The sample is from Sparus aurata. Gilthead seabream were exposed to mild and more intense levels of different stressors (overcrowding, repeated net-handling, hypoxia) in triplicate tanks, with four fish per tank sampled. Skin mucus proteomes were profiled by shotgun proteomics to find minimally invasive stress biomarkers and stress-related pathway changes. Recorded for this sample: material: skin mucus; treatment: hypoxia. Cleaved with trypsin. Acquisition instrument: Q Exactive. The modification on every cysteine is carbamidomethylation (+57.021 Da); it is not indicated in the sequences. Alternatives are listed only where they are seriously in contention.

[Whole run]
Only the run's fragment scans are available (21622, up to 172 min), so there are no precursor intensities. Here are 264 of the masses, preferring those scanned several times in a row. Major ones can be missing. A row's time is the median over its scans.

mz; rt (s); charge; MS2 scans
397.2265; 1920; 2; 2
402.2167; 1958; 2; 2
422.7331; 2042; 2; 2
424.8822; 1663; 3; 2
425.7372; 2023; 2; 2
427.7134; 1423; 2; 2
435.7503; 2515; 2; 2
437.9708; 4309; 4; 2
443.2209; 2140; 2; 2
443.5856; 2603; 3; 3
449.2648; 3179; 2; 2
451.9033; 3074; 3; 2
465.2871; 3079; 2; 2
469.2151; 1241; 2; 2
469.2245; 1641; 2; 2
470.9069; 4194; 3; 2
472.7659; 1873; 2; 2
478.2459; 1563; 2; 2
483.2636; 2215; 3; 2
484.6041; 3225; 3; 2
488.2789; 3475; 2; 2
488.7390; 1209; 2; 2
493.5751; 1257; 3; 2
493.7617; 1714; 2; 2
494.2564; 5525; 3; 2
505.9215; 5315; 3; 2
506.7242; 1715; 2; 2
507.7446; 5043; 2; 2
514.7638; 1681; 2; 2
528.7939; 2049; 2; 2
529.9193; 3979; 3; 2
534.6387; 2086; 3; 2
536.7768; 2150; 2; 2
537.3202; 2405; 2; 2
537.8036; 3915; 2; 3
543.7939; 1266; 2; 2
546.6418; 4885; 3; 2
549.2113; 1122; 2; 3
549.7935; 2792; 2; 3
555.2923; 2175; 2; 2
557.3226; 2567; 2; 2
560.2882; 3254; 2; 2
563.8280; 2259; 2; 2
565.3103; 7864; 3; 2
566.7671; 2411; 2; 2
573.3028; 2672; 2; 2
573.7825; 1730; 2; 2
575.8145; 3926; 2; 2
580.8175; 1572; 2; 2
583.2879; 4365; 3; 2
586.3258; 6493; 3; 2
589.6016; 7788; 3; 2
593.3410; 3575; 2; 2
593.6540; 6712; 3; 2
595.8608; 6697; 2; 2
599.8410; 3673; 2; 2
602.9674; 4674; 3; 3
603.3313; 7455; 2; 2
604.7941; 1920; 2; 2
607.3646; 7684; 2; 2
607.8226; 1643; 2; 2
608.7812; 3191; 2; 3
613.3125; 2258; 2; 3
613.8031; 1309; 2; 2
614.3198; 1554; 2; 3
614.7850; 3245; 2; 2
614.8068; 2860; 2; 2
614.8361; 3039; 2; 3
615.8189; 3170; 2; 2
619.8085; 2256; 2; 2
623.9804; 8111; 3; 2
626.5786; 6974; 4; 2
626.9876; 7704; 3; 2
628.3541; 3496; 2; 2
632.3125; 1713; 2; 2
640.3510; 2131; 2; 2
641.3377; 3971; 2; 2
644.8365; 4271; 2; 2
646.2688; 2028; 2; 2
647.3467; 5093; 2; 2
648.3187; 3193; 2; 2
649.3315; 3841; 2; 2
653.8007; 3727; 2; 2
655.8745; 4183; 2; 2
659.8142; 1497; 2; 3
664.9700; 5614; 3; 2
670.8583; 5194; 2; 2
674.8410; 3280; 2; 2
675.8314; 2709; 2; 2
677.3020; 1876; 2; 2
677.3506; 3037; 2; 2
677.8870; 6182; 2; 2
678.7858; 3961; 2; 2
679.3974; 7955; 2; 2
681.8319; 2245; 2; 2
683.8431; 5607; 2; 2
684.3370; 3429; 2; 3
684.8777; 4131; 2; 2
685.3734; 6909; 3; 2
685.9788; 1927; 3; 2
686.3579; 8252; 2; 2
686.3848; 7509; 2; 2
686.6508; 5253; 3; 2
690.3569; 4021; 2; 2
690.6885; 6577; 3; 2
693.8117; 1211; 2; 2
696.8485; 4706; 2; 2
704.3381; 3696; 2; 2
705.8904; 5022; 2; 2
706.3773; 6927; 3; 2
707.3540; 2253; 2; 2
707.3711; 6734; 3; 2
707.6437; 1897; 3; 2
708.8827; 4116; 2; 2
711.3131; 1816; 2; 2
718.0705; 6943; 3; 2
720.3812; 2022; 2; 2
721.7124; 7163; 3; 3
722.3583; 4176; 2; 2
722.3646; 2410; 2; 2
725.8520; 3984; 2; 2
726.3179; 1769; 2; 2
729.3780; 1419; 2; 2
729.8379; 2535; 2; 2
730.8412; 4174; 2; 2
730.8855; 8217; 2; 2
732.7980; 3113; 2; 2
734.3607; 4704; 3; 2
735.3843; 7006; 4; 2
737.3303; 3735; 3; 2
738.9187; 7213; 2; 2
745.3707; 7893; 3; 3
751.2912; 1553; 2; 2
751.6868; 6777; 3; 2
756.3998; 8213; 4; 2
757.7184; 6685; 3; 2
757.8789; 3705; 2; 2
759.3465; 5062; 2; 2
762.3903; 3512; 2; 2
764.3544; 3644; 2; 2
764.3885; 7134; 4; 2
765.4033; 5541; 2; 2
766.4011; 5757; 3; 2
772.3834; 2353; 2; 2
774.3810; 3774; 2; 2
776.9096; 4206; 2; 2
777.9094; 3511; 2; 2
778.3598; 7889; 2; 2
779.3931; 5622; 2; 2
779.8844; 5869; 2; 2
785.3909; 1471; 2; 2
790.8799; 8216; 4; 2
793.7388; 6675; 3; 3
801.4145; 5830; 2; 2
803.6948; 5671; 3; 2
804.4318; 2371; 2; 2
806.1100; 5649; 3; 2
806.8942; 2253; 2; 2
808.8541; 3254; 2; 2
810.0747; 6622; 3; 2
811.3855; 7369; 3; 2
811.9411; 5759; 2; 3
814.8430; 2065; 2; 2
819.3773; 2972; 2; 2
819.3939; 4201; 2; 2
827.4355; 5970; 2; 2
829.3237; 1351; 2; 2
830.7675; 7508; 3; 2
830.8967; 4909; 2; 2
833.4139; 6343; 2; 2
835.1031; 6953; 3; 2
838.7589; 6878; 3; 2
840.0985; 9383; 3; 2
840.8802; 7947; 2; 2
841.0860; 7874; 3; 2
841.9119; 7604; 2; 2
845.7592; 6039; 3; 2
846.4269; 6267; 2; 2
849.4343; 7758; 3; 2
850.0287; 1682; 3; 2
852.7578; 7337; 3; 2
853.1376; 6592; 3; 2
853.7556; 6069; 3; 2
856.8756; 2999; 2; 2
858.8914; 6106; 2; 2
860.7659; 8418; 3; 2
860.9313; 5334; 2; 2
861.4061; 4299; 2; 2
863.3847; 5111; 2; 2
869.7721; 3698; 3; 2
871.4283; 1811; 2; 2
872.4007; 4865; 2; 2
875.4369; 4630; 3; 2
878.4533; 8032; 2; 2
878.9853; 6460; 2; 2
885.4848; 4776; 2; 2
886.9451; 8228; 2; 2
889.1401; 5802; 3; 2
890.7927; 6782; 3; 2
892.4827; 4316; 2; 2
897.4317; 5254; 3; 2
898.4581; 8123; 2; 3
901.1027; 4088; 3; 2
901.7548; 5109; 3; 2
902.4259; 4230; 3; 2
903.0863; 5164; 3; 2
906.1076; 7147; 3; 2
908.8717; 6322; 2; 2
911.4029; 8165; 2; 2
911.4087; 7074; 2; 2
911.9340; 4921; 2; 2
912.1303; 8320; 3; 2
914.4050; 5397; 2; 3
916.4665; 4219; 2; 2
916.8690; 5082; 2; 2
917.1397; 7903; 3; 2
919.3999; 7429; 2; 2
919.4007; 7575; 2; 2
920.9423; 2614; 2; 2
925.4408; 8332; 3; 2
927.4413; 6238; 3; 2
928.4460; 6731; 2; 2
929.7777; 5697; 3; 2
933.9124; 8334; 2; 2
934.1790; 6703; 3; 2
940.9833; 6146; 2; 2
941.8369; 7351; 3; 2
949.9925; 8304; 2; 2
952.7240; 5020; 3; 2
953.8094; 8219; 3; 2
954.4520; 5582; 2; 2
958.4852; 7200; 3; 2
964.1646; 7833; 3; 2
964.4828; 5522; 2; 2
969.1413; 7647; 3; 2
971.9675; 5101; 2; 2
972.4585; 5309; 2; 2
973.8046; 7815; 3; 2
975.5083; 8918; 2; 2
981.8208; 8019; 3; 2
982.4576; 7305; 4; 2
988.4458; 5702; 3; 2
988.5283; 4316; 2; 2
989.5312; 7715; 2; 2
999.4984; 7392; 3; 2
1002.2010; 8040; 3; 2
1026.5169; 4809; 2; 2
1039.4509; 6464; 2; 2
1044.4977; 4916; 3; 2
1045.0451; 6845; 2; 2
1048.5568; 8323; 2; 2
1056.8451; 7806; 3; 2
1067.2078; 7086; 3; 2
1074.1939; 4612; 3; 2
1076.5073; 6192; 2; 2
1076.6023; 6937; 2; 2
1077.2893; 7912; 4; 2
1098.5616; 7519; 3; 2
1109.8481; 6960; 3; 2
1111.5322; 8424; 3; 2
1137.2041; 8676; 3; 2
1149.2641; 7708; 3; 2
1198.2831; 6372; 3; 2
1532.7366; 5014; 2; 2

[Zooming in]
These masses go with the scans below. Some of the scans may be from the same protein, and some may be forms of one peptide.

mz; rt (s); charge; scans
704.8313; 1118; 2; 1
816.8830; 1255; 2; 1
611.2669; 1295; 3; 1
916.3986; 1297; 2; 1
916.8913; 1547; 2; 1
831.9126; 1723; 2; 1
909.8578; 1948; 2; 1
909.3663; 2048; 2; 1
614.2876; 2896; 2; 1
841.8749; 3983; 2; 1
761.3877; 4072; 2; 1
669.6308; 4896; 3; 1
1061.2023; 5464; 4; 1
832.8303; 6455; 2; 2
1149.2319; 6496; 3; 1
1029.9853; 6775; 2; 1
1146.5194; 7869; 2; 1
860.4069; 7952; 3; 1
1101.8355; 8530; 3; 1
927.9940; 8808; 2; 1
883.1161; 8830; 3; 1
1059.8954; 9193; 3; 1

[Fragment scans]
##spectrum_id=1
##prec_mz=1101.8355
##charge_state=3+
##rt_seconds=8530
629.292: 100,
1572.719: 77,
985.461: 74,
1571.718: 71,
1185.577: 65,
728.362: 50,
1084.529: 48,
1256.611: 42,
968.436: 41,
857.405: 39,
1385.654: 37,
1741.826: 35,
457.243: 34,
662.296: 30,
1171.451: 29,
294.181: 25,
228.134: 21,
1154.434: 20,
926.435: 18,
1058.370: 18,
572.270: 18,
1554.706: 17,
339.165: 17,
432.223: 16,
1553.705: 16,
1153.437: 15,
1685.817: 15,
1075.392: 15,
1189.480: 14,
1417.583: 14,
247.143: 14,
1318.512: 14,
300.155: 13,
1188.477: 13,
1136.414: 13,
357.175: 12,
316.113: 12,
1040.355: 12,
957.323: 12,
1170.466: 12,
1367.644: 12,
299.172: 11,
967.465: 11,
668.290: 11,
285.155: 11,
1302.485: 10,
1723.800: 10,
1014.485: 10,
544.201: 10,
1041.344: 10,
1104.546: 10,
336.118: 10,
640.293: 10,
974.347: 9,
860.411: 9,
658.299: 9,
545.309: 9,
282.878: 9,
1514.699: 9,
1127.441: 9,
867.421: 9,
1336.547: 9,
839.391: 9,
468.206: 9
Top candidate: GEQDNSDNNTIFVQGLGEEATVQEVGDYFK
Estimated confidence: 99%
Source protein: TAF15 RNA polymerase II, TATA box binding protein (TBP)-associated factor (taf15, A0A671WAD5)
Ions assigned:
* 228.134 = internal-VQ
* 247.143 = internal-FV
* 285.155 = internal-VQG
* 294.181 = y2
* 299.172 = internal-QGL
* 300.155 = internal-LGE
* 316.113 = internal-GEE
* 336.118 = internal-GDY
* 339.165 = internal-VQE-H2O
* 357.175 = internal-VQE
* 432.223 = internal-FVQG
* 457.243 = y3
* 544.201 = b5
* 572.270 = y4
* 629.292 = y5
* 728.362 = y6
* 839.391 = y7-H2O
* 857.405 = y7
* 926.435 = y17-H2O^2
* 957.323 = b9-NH3
* 968.436 = y8-NH3
* 974.347 = b9
* 985.461 = y8
* 1058.370 = b10-NH3
* 1075.392 = b10
* 1084.529 = y9
* 1170.466 = b11-H2O
* 1171.451 = b11-NH3
* 1185.577 = y10
* 1188.477 = b11
* 1189.480 = b11+i
* 1256.611 = y11
* 1318.512 = b12-NH3
* 1367.644 = y12-H2O
* 1385.654 = y12
* 1417.583 = b13-NH3
* 1514.699 = y13
* 1553.705 = y14-H2O
* 1554.706 = y14-NH3
* 1571.718 = y14
* 1572.719 = y14+i
* 1723.800 = y16-H2O
* 1741.826 = y16

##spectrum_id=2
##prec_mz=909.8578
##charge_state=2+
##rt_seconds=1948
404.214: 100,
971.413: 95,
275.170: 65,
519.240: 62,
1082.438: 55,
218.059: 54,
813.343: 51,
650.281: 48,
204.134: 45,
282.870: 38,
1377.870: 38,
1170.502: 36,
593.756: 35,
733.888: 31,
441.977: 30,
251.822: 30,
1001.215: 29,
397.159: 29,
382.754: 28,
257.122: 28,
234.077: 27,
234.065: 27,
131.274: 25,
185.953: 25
Top candidate: VDGCGCAQGTYMN(deam)EAGK
Estimated confidence: 99%
Source protein: VWFD domain-containing protein (A0A671UB16)
Ions assigned:
* 204.134 = y2
* 218.059 = internal-GC
* 257.122 = internal-AQG
* 275.170 = y3
* 404.214 = y4
* 519.240 = y5
* 650.281 = y6
* 813.343 = y7
* 971.413 = y9
* 1082.438 = y10-NH3
* 1170.502 = y11

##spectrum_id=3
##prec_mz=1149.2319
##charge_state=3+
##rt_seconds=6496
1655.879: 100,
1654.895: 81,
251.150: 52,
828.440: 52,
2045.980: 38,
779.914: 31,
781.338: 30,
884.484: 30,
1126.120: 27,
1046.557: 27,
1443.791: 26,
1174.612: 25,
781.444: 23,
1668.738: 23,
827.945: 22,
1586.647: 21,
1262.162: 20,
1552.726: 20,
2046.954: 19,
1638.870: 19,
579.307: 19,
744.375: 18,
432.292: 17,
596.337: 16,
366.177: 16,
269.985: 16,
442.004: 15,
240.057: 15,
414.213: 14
Top candidate: SLMGCGTSQGDTPANTVLPN(deam)GLVQGHAYTITGVK
Estimated confidence: 40%
Also possible: SLMGCGTSQGDTPANTVLPNGLVQGHAYTITGVK with an M+1 precursor (prob. 10%); none of these (prob. 50%)
Deamidation and a 13C precursor both add about 1 Da.
Source protein: Calpain-1 catalytic subunit-like (LOC115565931, A0A671WT99), if the peptide is right
Ions assigned, taking the likeliest candidate:
* 579.307 = y11-NH3^2
* 596.337 = internal-PANTVL
* 779.914 = y15^2
* 781.444 = y7
* 828.440 = y16^2
* 1046.557 = y10
* 1126.120 = y22^2
* 1174.612 = y11
* 1443.791 = y14
* 1638.870 = y16-NH3
* 1655.879 = y16

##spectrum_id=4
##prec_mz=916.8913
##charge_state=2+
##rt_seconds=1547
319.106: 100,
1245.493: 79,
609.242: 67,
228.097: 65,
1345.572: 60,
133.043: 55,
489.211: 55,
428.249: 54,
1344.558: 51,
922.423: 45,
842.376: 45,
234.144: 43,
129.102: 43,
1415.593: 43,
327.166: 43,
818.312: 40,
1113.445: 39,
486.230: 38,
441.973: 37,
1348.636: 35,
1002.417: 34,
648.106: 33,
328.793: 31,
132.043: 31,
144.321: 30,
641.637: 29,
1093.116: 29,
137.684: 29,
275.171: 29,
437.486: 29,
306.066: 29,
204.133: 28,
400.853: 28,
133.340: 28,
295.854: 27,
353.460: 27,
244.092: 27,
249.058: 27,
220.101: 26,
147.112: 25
Top candidate: TGCVAVDQCPCVHN(deam)SK
Estimated confidence: 98%
Source protein: VWFD domain-containing protein (A0A671UB16)
Ions assigned:
* 129.102 = y1-H2O
* 133.043 = immonium C(cam)
* 147.112 = y1
* 234.144 = y2
* 319.106 = b3
* 486.230 = y4
* 489.211 = b5
* 609.242 = internal-PCVHN(deam)
* 842.376 = y7
* 1002.417 = y8
* 1113.445 = y9-NH3
* 1245.493 = y10
* 1344.558 = y11
* 1345.572 = y11+i
* 1415.593 = y12

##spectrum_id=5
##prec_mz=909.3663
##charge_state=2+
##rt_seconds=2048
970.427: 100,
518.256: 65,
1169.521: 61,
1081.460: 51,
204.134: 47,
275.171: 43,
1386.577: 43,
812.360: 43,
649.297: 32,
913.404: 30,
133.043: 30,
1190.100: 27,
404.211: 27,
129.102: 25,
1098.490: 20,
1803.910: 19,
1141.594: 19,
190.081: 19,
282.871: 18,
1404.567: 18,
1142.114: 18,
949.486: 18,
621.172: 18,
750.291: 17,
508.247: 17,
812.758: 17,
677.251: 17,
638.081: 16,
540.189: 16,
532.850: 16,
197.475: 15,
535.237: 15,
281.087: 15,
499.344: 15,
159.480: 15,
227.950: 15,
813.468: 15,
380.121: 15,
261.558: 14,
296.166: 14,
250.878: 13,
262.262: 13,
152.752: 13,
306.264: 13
Against scan 2, this peptide measures about 0.98 Da lighter. The peaks in common include scan 2's y2, y3 and y4. Moved by the same mass: scan 2's y5 to 518.256, y6 to 649.297, y7 to 812.360, y9 to 970.427, y11 to 1169.521.
Top candidate: VDGCGCAQGTYMNEAGK
Estimated confidence: 99%
Source protein: VWFD domain-containing protein (A0A671UB16)
Ions assigned:
* 129.102 = y1-H2O
* 133.043 = immonium C(cam)
* 204.134 = y2
* 275.171 = y3
* 404.211 = y4
* 518.256 = y5
* 649.297 = y6
* 812.360 = y7
* 913.404 = y8
* 970.427 = y9
* 1081.460 = y10-NH3
* 1098.490 = y10
* 1169.521 = y11
* 1386.577 = y13

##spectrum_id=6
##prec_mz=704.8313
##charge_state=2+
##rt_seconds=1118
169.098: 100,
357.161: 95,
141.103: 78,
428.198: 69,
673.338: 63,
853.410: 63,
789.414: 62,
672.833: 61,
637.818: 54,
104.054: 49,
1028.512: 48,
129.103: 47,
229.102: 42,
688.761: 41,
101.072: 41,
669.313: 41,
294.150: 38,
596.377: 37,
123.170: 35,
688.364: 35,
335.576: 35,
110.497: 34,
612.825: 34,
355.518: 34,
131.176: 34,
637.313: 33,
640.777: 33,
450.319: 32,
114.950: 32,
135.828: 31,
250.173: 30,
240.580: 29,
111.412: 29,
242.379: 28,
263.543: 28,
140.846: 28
Top candidate: APMQQTTQQTM(ox)K
Estimated confidence: 90%
Source protein: Plectin b (LOC115567390, A0A671WL22)
Ions assigned:
* 101.072 = immonium Q
* 104.054 = immonium M
* 129.103 = y1-H2O
* 141.103 = a2
* 169.098 = b2
* 294.150 = y2
* 357.161 = internal-PMQ
* 428.198 = b4
* 637.313 = y11-CH4SO^2
* 669.313 = y11^2
* 672.833 = precursor-CH4SO^2
* 673.338 = precursor-CH4SO^2+i
* 688.364 = y6-CH4SO
* 789.414 = y7-CH4SO
* 853.410 = y7

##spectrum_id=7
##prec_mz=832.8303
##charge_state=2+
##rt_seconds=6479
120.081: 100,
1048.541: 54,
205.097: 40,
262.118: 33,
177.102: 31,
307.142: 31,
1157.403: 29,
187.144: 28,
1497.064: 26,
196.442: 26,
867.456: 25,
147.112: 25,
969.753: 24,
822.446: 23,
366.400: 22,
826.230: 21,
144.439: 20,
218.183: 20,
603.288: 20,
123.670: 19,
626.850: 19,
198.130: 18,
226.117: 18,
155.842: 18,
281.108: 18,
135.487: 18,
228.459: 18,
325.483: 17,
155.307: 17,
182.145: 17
Top candidate: GFGFVDFDNEDDCK
Estimated confidence: 90%
Source protein: Nucleolin (ncl, A0A671Z3U5)
Ions assigned:
* 120.081 = immonium F
* 147.112 = y1
* 177.102 = a2
* 205.097 = b2
* 262.118 = b3
* 307.142 = y2
* 1157.403 = y9

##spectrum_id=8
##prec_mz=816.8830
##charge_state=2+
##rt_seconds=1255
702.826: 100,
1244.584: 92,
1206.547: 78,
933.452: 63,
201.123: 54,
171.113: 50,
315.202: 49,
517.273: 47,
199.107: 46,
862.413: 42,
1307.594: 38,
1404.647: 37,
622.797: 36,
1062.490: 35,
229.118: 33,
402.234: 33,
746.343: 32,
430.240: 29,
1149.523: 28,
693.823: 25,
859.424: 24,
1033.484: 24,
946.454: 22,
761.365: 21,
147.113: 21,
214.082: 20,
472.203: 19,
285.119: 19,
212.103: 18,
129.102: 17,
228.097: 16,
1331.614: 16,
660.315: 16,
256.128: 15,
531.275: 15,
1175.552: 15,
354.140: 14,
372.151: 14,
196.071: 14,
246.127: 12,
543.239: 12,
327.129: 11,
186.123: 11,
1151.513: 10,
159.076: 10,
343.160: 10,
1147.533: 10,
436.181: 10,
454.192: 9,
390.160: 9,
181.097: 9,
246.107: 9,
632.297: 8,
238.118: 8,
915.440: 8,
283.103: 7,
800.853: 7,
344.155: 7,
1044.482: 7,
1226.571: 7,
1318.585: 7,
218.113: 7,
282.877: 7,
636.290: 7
Top candidate: VEPTGSEATTEESPAK
Estimated confidence: 99%
Source protein: RNA helicase (IFIH1, A0A671Y2L6)
Ions assigned:
* 129.102 = y1-H2O
* 147.113 = y1
* 159.076 = internal-TG
* 171.113 = internal-PT-CO
* 181.097 = internal-PT-H2O
* 199.107 = internal-PT
* 201.123 = a2
* 228.097 = internal-TGS-H2O
* 229.118 = b2
* 238.118 = internal-PTG-H2O
* 246.107 = internal-TGS
* 256.128 = internal-PTG
* 315.202 = y3
* 343.160 = internal-PTGS
* 402.234 = y4
* 472.203 = internal-PTGSE
* 531.275 = y5
* 543.239 = internal-PTGSEA
* 660.315 = y6
* 693.823 = y14-H2O^2
* 702.826 = y14^2
* 761.365 = y7
* 862.413 = y8
* 915.440 = y9-H2O
* 933.452 = y9
* 1044.482 = y10-H2O
* 1062.490 = y10
* 1149.523 = y11
* 1206.547 = y12
* 1307.594 = y13
* 1404.647 = y14

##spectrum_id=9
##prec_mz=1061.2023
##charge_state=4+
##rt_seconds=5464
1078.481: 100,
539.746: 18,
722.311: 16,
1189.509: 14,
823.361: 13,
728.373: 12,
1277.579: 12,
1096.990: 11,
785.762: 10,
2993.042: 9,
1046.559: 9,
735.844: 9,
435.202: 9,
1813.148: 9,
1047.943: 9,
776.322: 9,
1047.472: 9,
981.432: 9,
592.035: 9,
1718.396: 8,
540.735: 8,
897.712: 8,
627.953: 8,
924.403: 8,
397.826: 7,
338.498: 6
Top candidate: QGALSCSGGTKPSSPSCMAPMVYFDCSTAQPGTTGTECQK
Estimated confidence: 60%
Also possible: none of these (prob. 40%)
Source protein: VWFD domain-containing protein (A0A671UB16), if the peptide is right
Ions assigned:
* 435.202 = y3
* 539.746 = y10^2
* 722.311 = y6
* 823.361 = y7
* 924.403 = y8
* 981.432 = y9
* 1078.481 = y10
* 1189.509 = y21^2
* 1277.579 = y12

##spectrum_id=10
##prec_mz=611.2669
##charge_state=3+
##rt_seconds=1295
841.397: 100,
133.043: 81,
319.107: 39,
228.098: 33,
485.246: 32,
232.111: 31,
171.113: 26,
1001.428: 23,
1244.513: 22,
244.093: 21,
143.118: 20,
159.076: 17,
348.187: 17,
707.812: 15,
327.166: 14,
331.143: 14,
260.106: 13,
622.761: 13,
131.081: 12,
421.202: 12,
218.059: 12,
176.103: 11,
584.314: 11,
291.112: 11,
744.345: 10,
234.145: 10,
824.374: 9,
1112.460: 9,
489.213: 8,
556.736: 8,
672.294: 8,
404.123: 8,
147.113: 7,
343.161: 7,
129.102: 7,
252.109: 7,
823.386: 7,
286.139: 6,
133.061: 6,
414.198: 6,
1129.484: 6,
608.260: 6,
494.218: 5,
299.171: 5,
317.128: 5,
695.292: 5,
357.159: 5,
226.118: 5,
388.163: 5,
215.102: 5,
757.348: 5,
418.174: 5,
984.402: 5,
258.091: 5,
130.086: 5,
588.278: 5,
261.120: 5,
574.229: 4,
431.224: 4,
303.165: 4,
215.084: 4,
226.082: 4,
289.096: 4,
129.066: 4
Against scan 4, this peptide measures about 0.99 Da lighter. Recurring here: scan 4's b3, b5, y1 and y2. Moved by the same mass: scan 4's y4 to 485.246, y7 to 841.397, y8 to 1001.428, y10 to 1244.513.
Top candidate: TGCVAVDQCPCVHNSK
Estimated confidence: 99%
Source protein: VWFD domain-containing protein (A0A671UB16)
Ions assigned:
* 129.102 = y1-H2O
* 130.086 = y1-NH3
* 131.081 = a2
* 133.043 = immonium C(cam)
* 143.118 = internal-VA-CO
* 147.113 = y1
* 159.076 = b2
* 171.113 = internal-VA
* 215.102 = internal-VD
* 218.059 = internal-GC
* 232.111 = internal-CV-CO
* 234.145 = y2
* 244.093 = internal-DQ
* 252.109 = internal-HN
* 258.091 = internal-CP
* 260.106 = internal-CV
* 286.139 = internal-AVD
* 289.096 = internal-QC
* 291.112 = a3
* 317.128 = internal-GCV
* 319.107 = b3
* 331.143 = internal-CVA
* 343.161 = internal-VDQ
* 348.187 = y3
* 357.159 = internal-PCV
* 388.163 = internal-GCVA
* 404.123 = internal-DQC
* 414.198 = internal-AVDQ
* 418.174 = b4
* 421.202 = y7^2
* 485.246 = y4
* 489.213 = b5
* 494.218 = internal-PCVH
* 556.736 = y9-NH3^2
* 584.314 = y5
* 588.278 = b6
* 608.260 = internal-PCVHN
* 622.761 = y10^2
* 672.294 = y11^2
* 695.292 = internal-PCVHNS
* 707.812 = y12^2
* 744.345 = y6
* 757.348 = y13^2
* 823.386 = y7-H2O
* 824.374 = y7-NH3
* 841.397 = y7
* 984.402 = y8-NH3
* 1001.428 = y8
* 1112.460 = y9-NH3
* 1129.484 = y9
* 1244.513 = y10

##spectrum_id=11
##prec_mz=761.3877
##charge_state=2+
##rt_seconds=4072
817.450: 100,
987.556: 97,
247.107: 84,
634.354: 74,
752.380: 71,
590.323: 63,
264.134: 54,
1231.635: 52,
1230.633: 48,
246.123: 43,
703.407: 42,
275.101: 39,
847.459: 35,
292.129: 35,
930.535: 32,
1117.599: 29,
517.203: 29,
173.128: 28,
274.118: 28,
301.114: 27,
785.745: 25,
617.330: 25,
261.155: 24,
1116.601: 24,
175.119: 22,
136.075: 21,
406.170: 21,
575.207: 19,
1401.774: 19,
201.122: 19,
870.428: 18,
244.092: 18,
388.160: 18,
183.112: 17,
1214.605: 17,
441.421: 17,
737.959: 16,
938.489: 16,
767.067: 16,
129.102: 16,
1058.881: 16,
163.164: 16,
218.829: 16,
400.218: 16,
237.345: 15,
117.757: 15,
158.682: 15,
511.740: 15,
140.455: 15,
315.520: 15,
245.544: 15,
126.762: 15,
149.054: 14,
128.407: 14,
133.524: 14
Top candidate: QYNEGLNLSNTIR
Estimated confidence: 99%
Source protein: RNA helicase (IFIH1, A0A671Y2L6)
Ions assigned:
* 136.075 = immonium Y
* 173.128 = internal-LS-CO
* 175.119 = y1
* 183.112 = internal-LS-H2O
* 201.122 = internal-LS
* 244.092 = internal-NE
* 264.134 = a2
* 274.118 = b2-H2O
* 275.101 = b2-NH3
* 292.129 = b2
* 301.114 = internal-NEG
* 388.160 = b3-H2O
* 406.170 = b3
* 517.203 = b4-H2O
* 575.207 = b5-NH3
* 590.323 = y5
* 703.407 = y6
* 752.380 = precursor-H2O^2
* 817.450 = y7
* 930.535 = y8
* 987.556 = y9
* 1116.601 = y10
* 1117.599 = y10+i
* 1230.633 = y11
* 1231.635 = y11+i

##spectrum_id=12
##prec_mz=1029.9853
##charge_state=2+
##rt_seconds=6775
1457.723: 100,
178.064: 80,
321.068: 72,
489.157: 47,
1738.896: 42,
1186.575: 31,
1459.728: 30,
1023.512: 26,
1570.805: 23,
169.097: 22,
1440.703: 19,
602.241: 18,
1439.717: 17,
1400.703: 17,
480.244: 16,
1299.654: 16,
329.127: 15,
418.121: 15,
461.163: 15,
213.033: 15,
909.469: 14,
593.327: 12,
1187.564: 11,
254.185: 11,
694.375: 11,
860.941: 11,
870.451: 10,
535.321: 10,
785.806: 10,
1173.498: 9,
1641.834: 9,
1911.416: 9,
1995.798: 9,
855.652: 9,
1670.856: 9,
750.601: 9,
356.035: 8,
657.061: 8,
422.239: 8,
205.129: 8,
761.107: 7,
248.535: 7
Top candidate: CCPAIGTLYNTNTLDAFK
Estimated confidence: 99%
Source protein: Ubiquitin-like modifier-activating enzyme ATG7 (ATG7, A0A671W3V5)
Ions assigned:
* 169.097 = internal-PA
* 321.068 = b2
* 329.127 = internal-CPA
* 418.121 = b3
* 461.163 = a4
* 480.244 = y4
* 489.157 = b4
* 593.327 = y5
* 602.241 = b5
* 694.375 = y6
* 860.941 = y16-H2O^2
* 909.469 = y8
* 1023.512 = y9
* 1186.575 = y10
* 1299.654 = y11
* 1400.703 = y12
* 1439.717 = y13-H2O
* 1440.703 = y13-NH3
* 1457.723 = y13
* 1570.805 = y14
* 1641.834 = y15
* 1738.896 = y16

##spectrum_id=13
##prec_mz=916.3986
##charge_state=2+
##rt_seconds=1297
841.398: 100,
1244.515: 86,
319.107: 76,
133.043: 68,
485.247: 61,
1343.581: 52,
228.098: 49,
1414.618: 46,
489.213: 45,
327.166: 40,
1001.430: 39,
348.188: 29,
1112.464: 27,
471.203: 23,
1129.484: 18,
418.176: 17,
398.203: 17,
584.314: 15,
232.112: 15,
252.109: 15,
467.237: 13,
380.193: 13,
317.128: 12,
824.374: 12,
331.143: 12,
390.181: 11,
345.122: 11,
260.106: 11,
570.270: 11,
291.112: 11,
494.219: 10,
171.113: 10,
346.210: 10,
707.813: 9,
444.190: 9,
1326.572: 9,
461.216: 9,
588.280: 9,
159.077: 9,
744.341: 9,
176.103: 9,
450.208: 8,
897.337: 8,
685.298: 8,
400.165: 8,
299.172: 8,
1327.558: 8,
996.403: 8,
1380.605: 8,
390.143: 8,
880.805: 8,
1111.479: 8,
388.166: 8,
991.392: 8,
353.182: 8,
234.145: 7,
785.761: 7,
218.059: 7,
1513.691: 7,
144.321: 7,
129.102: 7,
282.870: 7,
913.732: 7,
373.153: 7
The same neutral mass as scan 10, in a different charge state and at about the same time. Shared peaks include scan 10's y4, y5, y6, y7, y8, y9, y10 and y12^2.
Top candidate: TGCVAVDQCPCVHNSK
Estimated confidence: 99%
Source protein: VWFD domain-containing protein (A0A671UB16)
Ions assigned:
* 129.102 = y1-H2O
* 133.043 = immonium C(cam)
* 159.077 = b2
* 171.113 = internal-VA
* 218.059 = internal-GC
* 232.112 = internal-CV-CO
* 234.145 = y2
* 252.109 = internal-HN
* 260.106 = internal-CV
* 291.112 = a3
* 317.128 = internal-GCV
* 319.107 = b3
* 331.143 = internal-CVA
* 348.188 = y3
* 388.166 = internal-GCVA
* 390.181 = a4
* 400.165 = b4-H2O
* 418.176 = b4
* 461.216 = a5
* 467.237 = y4-H2O
* 471.203 = b5-H2O
* 485.247 = y4
* 489.213 = b5
* 494.219 = internal-PCVH
* 570.270 = b6-H2O
* 584.314 = y5
* 588.280 = b6
* 685.298 = b7-H2O
* 707.813 = y12^2
* 744.341 = y6
* 824.374 = y7-NH3
* 841.398 = y7
* 991.392 = b9
* 1001.430 = y8
* 1111.479 = y9-H2O
* 1112.464 = y9-NH3
* 1129.484 = y9
* 1244.515 = y10
* 1343.581 = y11
* 1414.618 = y12
* 1513.691 = y13

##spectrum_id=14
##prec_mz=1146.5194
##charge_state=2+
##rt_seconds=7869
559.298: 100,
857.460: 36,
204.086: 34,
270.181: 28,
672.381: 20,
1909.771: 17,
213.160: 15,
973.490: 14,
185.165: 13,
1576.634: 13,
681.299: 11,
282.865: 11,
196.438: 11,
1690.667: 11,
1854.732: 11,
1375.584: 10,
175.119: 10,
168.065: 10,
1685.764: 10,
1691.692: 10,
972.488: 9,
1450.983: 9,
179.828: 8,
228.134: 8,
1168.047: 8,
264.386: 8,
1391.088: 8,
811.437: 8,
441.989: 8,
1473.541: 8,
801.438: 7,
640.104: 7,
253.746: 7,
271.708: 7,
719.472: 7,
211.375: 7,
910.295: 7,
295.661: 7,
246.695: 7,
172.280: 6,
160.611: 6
Top candidate: not identified

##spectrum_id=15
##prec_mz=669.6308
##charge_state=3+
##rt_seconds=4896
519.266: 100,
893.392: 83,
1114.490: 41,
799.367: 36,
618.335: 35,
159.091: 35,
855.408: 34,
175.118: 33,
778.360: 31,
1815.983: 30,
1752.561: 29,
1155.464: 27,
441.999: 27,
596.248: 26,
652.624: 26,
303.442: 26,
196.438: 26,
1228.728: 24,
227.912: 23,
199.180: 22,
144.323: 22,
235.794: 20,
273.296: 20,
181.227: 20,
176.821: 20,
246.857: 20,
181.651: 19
Top candidate: DGGQRPTSWEDCVSWAR
Estimated confidence: 90%
Source protein: E1 ubiquitin-activating enzyme (uba7, A0A671XK77)
Ions assigned:
* 159.091 = immonium W
* 175.118 = y1
* 519.266 = y4
* 596.248 = y9-NH3^2
* 618.335 = y5
* 778.360 = y6
* 799.367 = b8
* 893.392 = y7
* 1114.490 = b10

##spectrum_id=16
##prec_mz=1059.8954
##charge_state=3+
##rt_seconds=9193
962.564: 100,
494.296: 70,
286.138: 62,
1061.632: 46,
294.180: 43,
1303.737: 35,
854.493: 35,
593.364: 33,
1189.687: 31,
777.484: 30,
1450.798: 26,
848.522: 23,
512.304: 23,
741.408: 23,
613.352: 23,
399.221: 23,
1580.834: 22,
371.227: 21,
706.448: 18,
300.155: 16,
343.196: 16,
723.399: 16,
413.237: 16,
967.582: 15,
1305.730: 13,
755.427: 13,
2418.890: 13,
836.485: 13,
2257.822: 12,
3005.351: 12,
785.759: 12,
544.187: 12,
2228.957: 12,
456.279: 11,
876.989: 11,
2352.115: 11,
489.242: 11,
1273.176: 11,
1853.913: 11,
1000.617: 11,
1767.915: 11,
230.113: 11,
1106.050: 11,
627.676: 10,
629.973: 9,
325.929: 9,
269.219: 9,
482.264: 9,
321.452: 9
Top candidate: VADILTQLLQTDDTAEFNQVNAALVSIFK
Estimated confidence: 99%
Source protein: Apoptosis inhibitor 5 (API5, A0A671XXL9)
Ions assigned:
* 230.113 = internal-TQ
* 286.138 = b3
* 294.180 = y2
* 300.155 = internal-ADI
* 343.196 = internal-LTQ
* 371.227 = a4
* 399.221 = b4
* 413.237 = internal-ADIL
* 456.279 = internal-ILTQ
* 489.242 = internal-FNQV
* 494.296 = y4
* 512.304 = b5
* 593.364 = y5
* 613.352 = b6
* 706.448 = y6
* 723.399 = b7-H2O
* 741.408 = b7
* 777.484 = y7
* 836.485 = b8-H2O
* 848.522 = y8
* 854.493 = b8
* 962.564 = y9
* 967.582 = b9
* 1061.632 = y10
* 1106.050 = y20^2
* 1189.687 = y11
* 1303.737 = y12
* 1450.798 = y13

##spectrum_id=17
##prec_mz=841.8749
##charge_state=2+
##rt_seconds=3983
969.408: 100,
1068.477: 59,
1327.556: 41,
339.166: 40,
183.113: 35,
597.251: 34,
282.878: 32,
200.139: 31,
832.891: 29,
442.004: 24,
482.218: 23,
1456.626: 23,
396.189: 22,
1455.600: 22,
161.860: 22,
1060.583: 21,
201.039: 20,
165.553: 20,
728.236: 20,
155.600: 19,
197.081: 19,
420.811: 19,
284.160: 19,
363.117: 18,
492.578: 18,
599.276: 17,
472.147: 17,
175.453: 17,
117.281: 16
Top candidate: QVQGSDVGSIDDFCR
Estimated confidence: 90%
Source protein: Vacuolar protein sorting-associated protein 28 homolog (VPS28, A0A671UEM2)
Ions assigned:
* 200.139 = a2
* 339.166 = b3-NH3
* 396.189 = b4-NH3
* 482.218 = y3
* 969.408 = y8
* 1068.477 = y9
* 1327.556 = y12

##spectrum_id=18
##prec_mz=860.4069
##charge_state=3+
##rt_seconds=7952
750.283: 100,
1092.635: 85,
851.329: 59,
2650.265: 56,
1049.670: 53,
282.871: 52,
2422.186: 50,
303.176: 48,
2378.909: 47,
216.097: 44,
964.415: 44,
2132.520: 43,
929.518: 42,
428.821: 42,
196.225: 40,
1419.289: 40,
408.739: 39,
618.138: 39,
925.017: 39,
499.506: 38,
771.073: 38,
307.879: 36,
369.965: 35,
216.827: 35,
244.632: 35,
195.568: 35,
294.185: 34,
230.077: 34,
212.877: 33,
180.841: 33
Top candidate: LVSASTDNIVSQWDVLTGDCDQR
Estimated confidence: 60%
Also possible: none of these (prob. 40%)
Source protein: Retinoblastoma-binding protein 5 (RBBP5, A0A671XZT9), if the peptide is right
Ions assigned:
* 303.176 = y2
* 750.283 = y6
* 851.329 = y7
* 964.415 = y8

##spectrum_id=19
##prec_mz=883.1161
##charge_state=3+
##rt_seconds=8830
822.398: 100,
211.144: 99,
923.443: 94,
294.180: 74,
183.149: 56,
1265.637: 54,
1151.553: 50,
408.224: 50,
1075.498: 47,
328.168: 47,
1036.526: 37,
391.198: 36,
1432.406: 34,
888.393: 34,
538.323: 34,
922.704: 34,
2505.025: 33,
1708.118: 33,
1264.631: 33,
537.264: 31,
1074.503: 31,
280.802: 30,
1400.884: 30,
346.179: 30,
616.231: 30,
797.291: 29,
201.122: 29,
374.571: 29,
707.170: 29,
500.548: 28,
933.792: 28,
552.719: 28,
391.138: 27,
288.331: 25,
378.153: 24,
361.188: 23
Top candidate: MTLLCESAPAPLVLDLTGDLENFK
Estimated confidence: 90%
Source protein: Rho GDP-dissociation inhibitor 1 (ARHGDIA, A0A671YPH1)
Ions assigned:
* 183.149 = internal-PL-CO
* 211.144 = internal-PL
* 294.180 = y2
* 328.168 = b3-H2O
* 346.179 = b3
* 391.198 = y3-NH3
* 408.224 = y3
* 537.264 = y4
* 538.323 = internal-PLVLD
* 822.398 = y7
* 888.393 = b8-H2O
* 923.443 = y8
* 1036.526 = y9
* 1074.503 = b10
* 1151.553 = y10
* 1264.631 = y11

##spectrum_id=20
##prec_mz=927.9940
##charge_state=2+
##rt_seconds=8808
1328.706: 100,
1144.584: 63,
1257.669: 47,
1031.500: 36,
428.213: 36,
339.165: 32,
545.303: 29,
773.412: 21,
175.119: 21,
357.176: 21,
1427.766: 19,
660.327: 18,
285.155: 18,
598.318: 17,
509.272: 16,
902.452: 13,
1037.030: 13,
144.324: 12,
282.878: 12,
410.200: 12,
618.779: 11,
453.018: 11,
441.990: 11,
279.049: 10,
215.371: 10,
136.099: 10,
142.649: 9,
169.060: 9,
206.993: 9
Top candidate: ELNAVALLEELDEAAVR
Estimated confidence: 99%
Source protein: E1 ubiquitin-activating enzyme (uba7, A0A671XK77)
Ions assigned:
* 175.119 = y1
* 285.155 = internal-NAV
* 339.165 = b3-H2O
* 357.176 = b3
* 410.200 = b4-H2O
* 428.213 = b4
* 509.272 = b5-H2O
* 545.303 = y5
* 598.318 = b6
* 660.327 = y6
* 773.412 = y7
* 902.452 = y8
* 1031.500 = y9
* 1144.584 = y10
* 1257.669 = y11
* 1328.706 = y12
* 1427.766 = y13

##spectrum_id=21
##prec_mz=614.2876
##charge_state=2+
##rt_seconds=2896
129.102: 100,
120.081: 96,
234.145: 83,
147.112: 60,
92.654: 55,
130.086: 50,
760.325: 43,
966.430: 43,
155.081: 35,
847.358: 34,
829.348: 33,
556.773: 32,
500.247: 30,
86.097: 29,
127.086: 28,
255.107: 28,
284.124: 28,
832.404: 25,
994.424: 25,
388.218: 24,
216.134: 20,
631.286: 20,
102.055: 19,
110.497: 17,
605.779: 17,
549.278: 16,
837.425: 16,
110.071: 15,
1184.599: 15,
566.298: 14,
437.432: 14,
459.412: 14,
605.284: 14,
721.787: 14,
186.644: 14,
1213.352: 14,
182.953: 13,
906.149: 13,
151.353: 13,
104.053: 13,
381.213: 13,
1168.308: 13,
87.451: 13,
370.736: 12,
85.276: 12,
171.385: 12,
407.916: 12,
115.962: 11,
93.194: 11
Top candidate: DRLDMESFSK
Estimated confidence: 99%
Source protein: VWFD domain-containing protein (A0A671UB16)
Ions assigned:
* 86.097 = immonium L/I
* 102.055 = immonium E
* 104.053 = immonium M
* 120.081 = immonium F
* 129.102 = y1-H2O
* 130.086 = y1-NH3
* 147.112 = y1
* 216.134 = y2-H2O
* 234.145 = y2
* 255.107 = b2-NH3
* 381.213 = y3
* 500.247 = b4
* 556.773 = y9^2
* 605.284 = precursor-H2O^2
* 605.779 = precursor-NH3^2
* 631.286 = b5
* 760.325 = b6
* 829.348 = b7-H2O
* 847.358 = b7
* 966.430 = a8
* 994.424 = b8

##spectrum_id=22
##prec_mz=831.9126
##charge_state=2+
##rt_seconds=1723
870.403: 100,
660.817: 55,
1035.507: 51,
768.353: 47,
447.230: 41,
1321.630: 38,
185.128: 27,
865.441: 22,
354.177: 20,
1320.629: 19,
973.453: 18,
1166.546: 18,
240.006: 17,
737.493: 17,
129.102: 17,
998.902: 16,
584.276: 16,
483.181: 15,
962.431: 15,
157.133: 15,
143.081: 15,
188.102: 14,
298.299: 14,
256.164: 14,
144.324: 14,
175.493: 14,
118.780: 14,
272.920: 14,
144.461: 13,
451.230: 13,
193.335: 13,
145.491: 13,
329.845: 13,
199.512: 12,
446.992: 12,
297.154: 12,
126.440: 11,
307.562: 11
Top candidate: ALASPGPAQPNPDGSQR
Estimated confidence: 90%
Source protein: Phosphatase and actin regulator 4 (LOC115578915, A0A671UT62)
Ions assigned:
* 157.133 = a2
* 185.128 = b2
* 256.164 = b3
* 297.154 = internal-PAQ
* 354.177 = internal-GPAQ
* 447.230 = y4
* 451.230 = internal-PGPAQ
* 660.817 = y13^2
* 870.403 = y8
* 1166.546 = y11
* 1320.629 = y13

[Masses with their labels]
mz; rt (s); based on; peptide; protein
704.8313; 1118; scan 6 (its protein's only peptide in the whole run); APMQQTTQQTM(ox)K; Plectin b (A0A671WL22) (rests on one peptide)
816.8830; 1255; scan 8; VEPTGSEATTEESPAK; IFIH1
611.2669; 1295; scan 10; TGCVAVDQCPCVHNSK; VWFD domain-containing protein (A0A671UB16)
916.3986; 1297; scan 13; TGCVAVDQCPCVHNSK; VWFD domain-containing protein (A0A671UB16)
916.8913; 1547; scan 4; TGCVAVDQCPCVHN(deam)SK; VWFD domain-containing protein (A0A671UB16)
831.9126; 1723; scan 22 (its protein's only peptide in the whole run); ALASPGPAQPNPDGSQR; Phosphatase and actin regulator 4 (A0A671UT62) (rests on one peptide)
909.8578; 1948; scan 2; VDGCGCAQGTYMN(deam)EAGK; VWFD domain-containing protein (A0A671UB16)
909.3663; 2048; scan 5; VDGCGCAQGTYMNEAGK; VWFD domain-containing protein (A0A671UB16)
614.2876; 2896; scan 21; DRLDMESFSK; VWFD domain-containing protein (A0A671UB16)
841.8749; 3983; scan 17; QVQGSDVGSIDDFCR; VPS28
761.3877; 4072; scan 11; QYNEGLNLSNTIR; IFIH1
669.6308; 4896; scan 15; DGGQRPTSWEDCVSWAR; uba7
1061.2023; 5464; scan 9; QGALSCSGGTKPSSPSCMAPMVYFDCSTAQPGTTGTECQK (uncertain); VWFD domain-containing protein (A0A671UB16), if the peptide is right
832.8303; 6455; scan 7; GFGFVDFDNEDDCK; ncl
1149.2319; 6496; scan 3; SLMGCGTSQGDTPANTVLPN(deam)GLVQGHAYTITGVK (only a guess); Calpain-1 catalytic subunit-like (A0A671WT99), if the peptide is right
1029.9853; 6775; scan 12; CCPAIGTLYNTNTLDAFK; ATG7
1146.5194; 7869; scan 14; unknown; -
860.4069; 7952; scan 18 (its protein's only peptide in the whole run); LVSASTDNIVSQWDVLTGDCDQR (uncertain); RBBP5, if the peptide is right (rests on one peptide)
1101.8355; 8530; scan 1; GEQDNSDNNTIFVQGLGEEATVQEVGDYFK; taf15
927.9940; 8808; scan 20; ELNAVALLEELDEAAVR; uba7
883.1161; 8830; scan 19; MTLLCESAPAPLVLDLTGDLENFK; ARHGDIA
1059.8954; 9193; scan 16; VADILTQLLQTDDTAEFNQVNAALVSIFK; API5

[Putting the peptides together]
- Scans 2, 4, 5, 10, 13 and 21: 3 peptides of VWFD domain-containing protein (A0A671UB16). These scans cover residues 180-189, 285-300 and 619-635 of its 1468 residues. Scan 9 may belong here too.
- Scans 8 and 11: 2 peptides of RNA helicase (IFIH1, A0A671Y2L6). These scans cover residues 215-230 and 575-587 of its 979 residues.
- Scans 15 and 20: 2 peptides of E1 ubiquitin-activating enzyme (uba7, A0A671XK77). These scans cover residues 319-335 and 651-667 of its 1012 residues.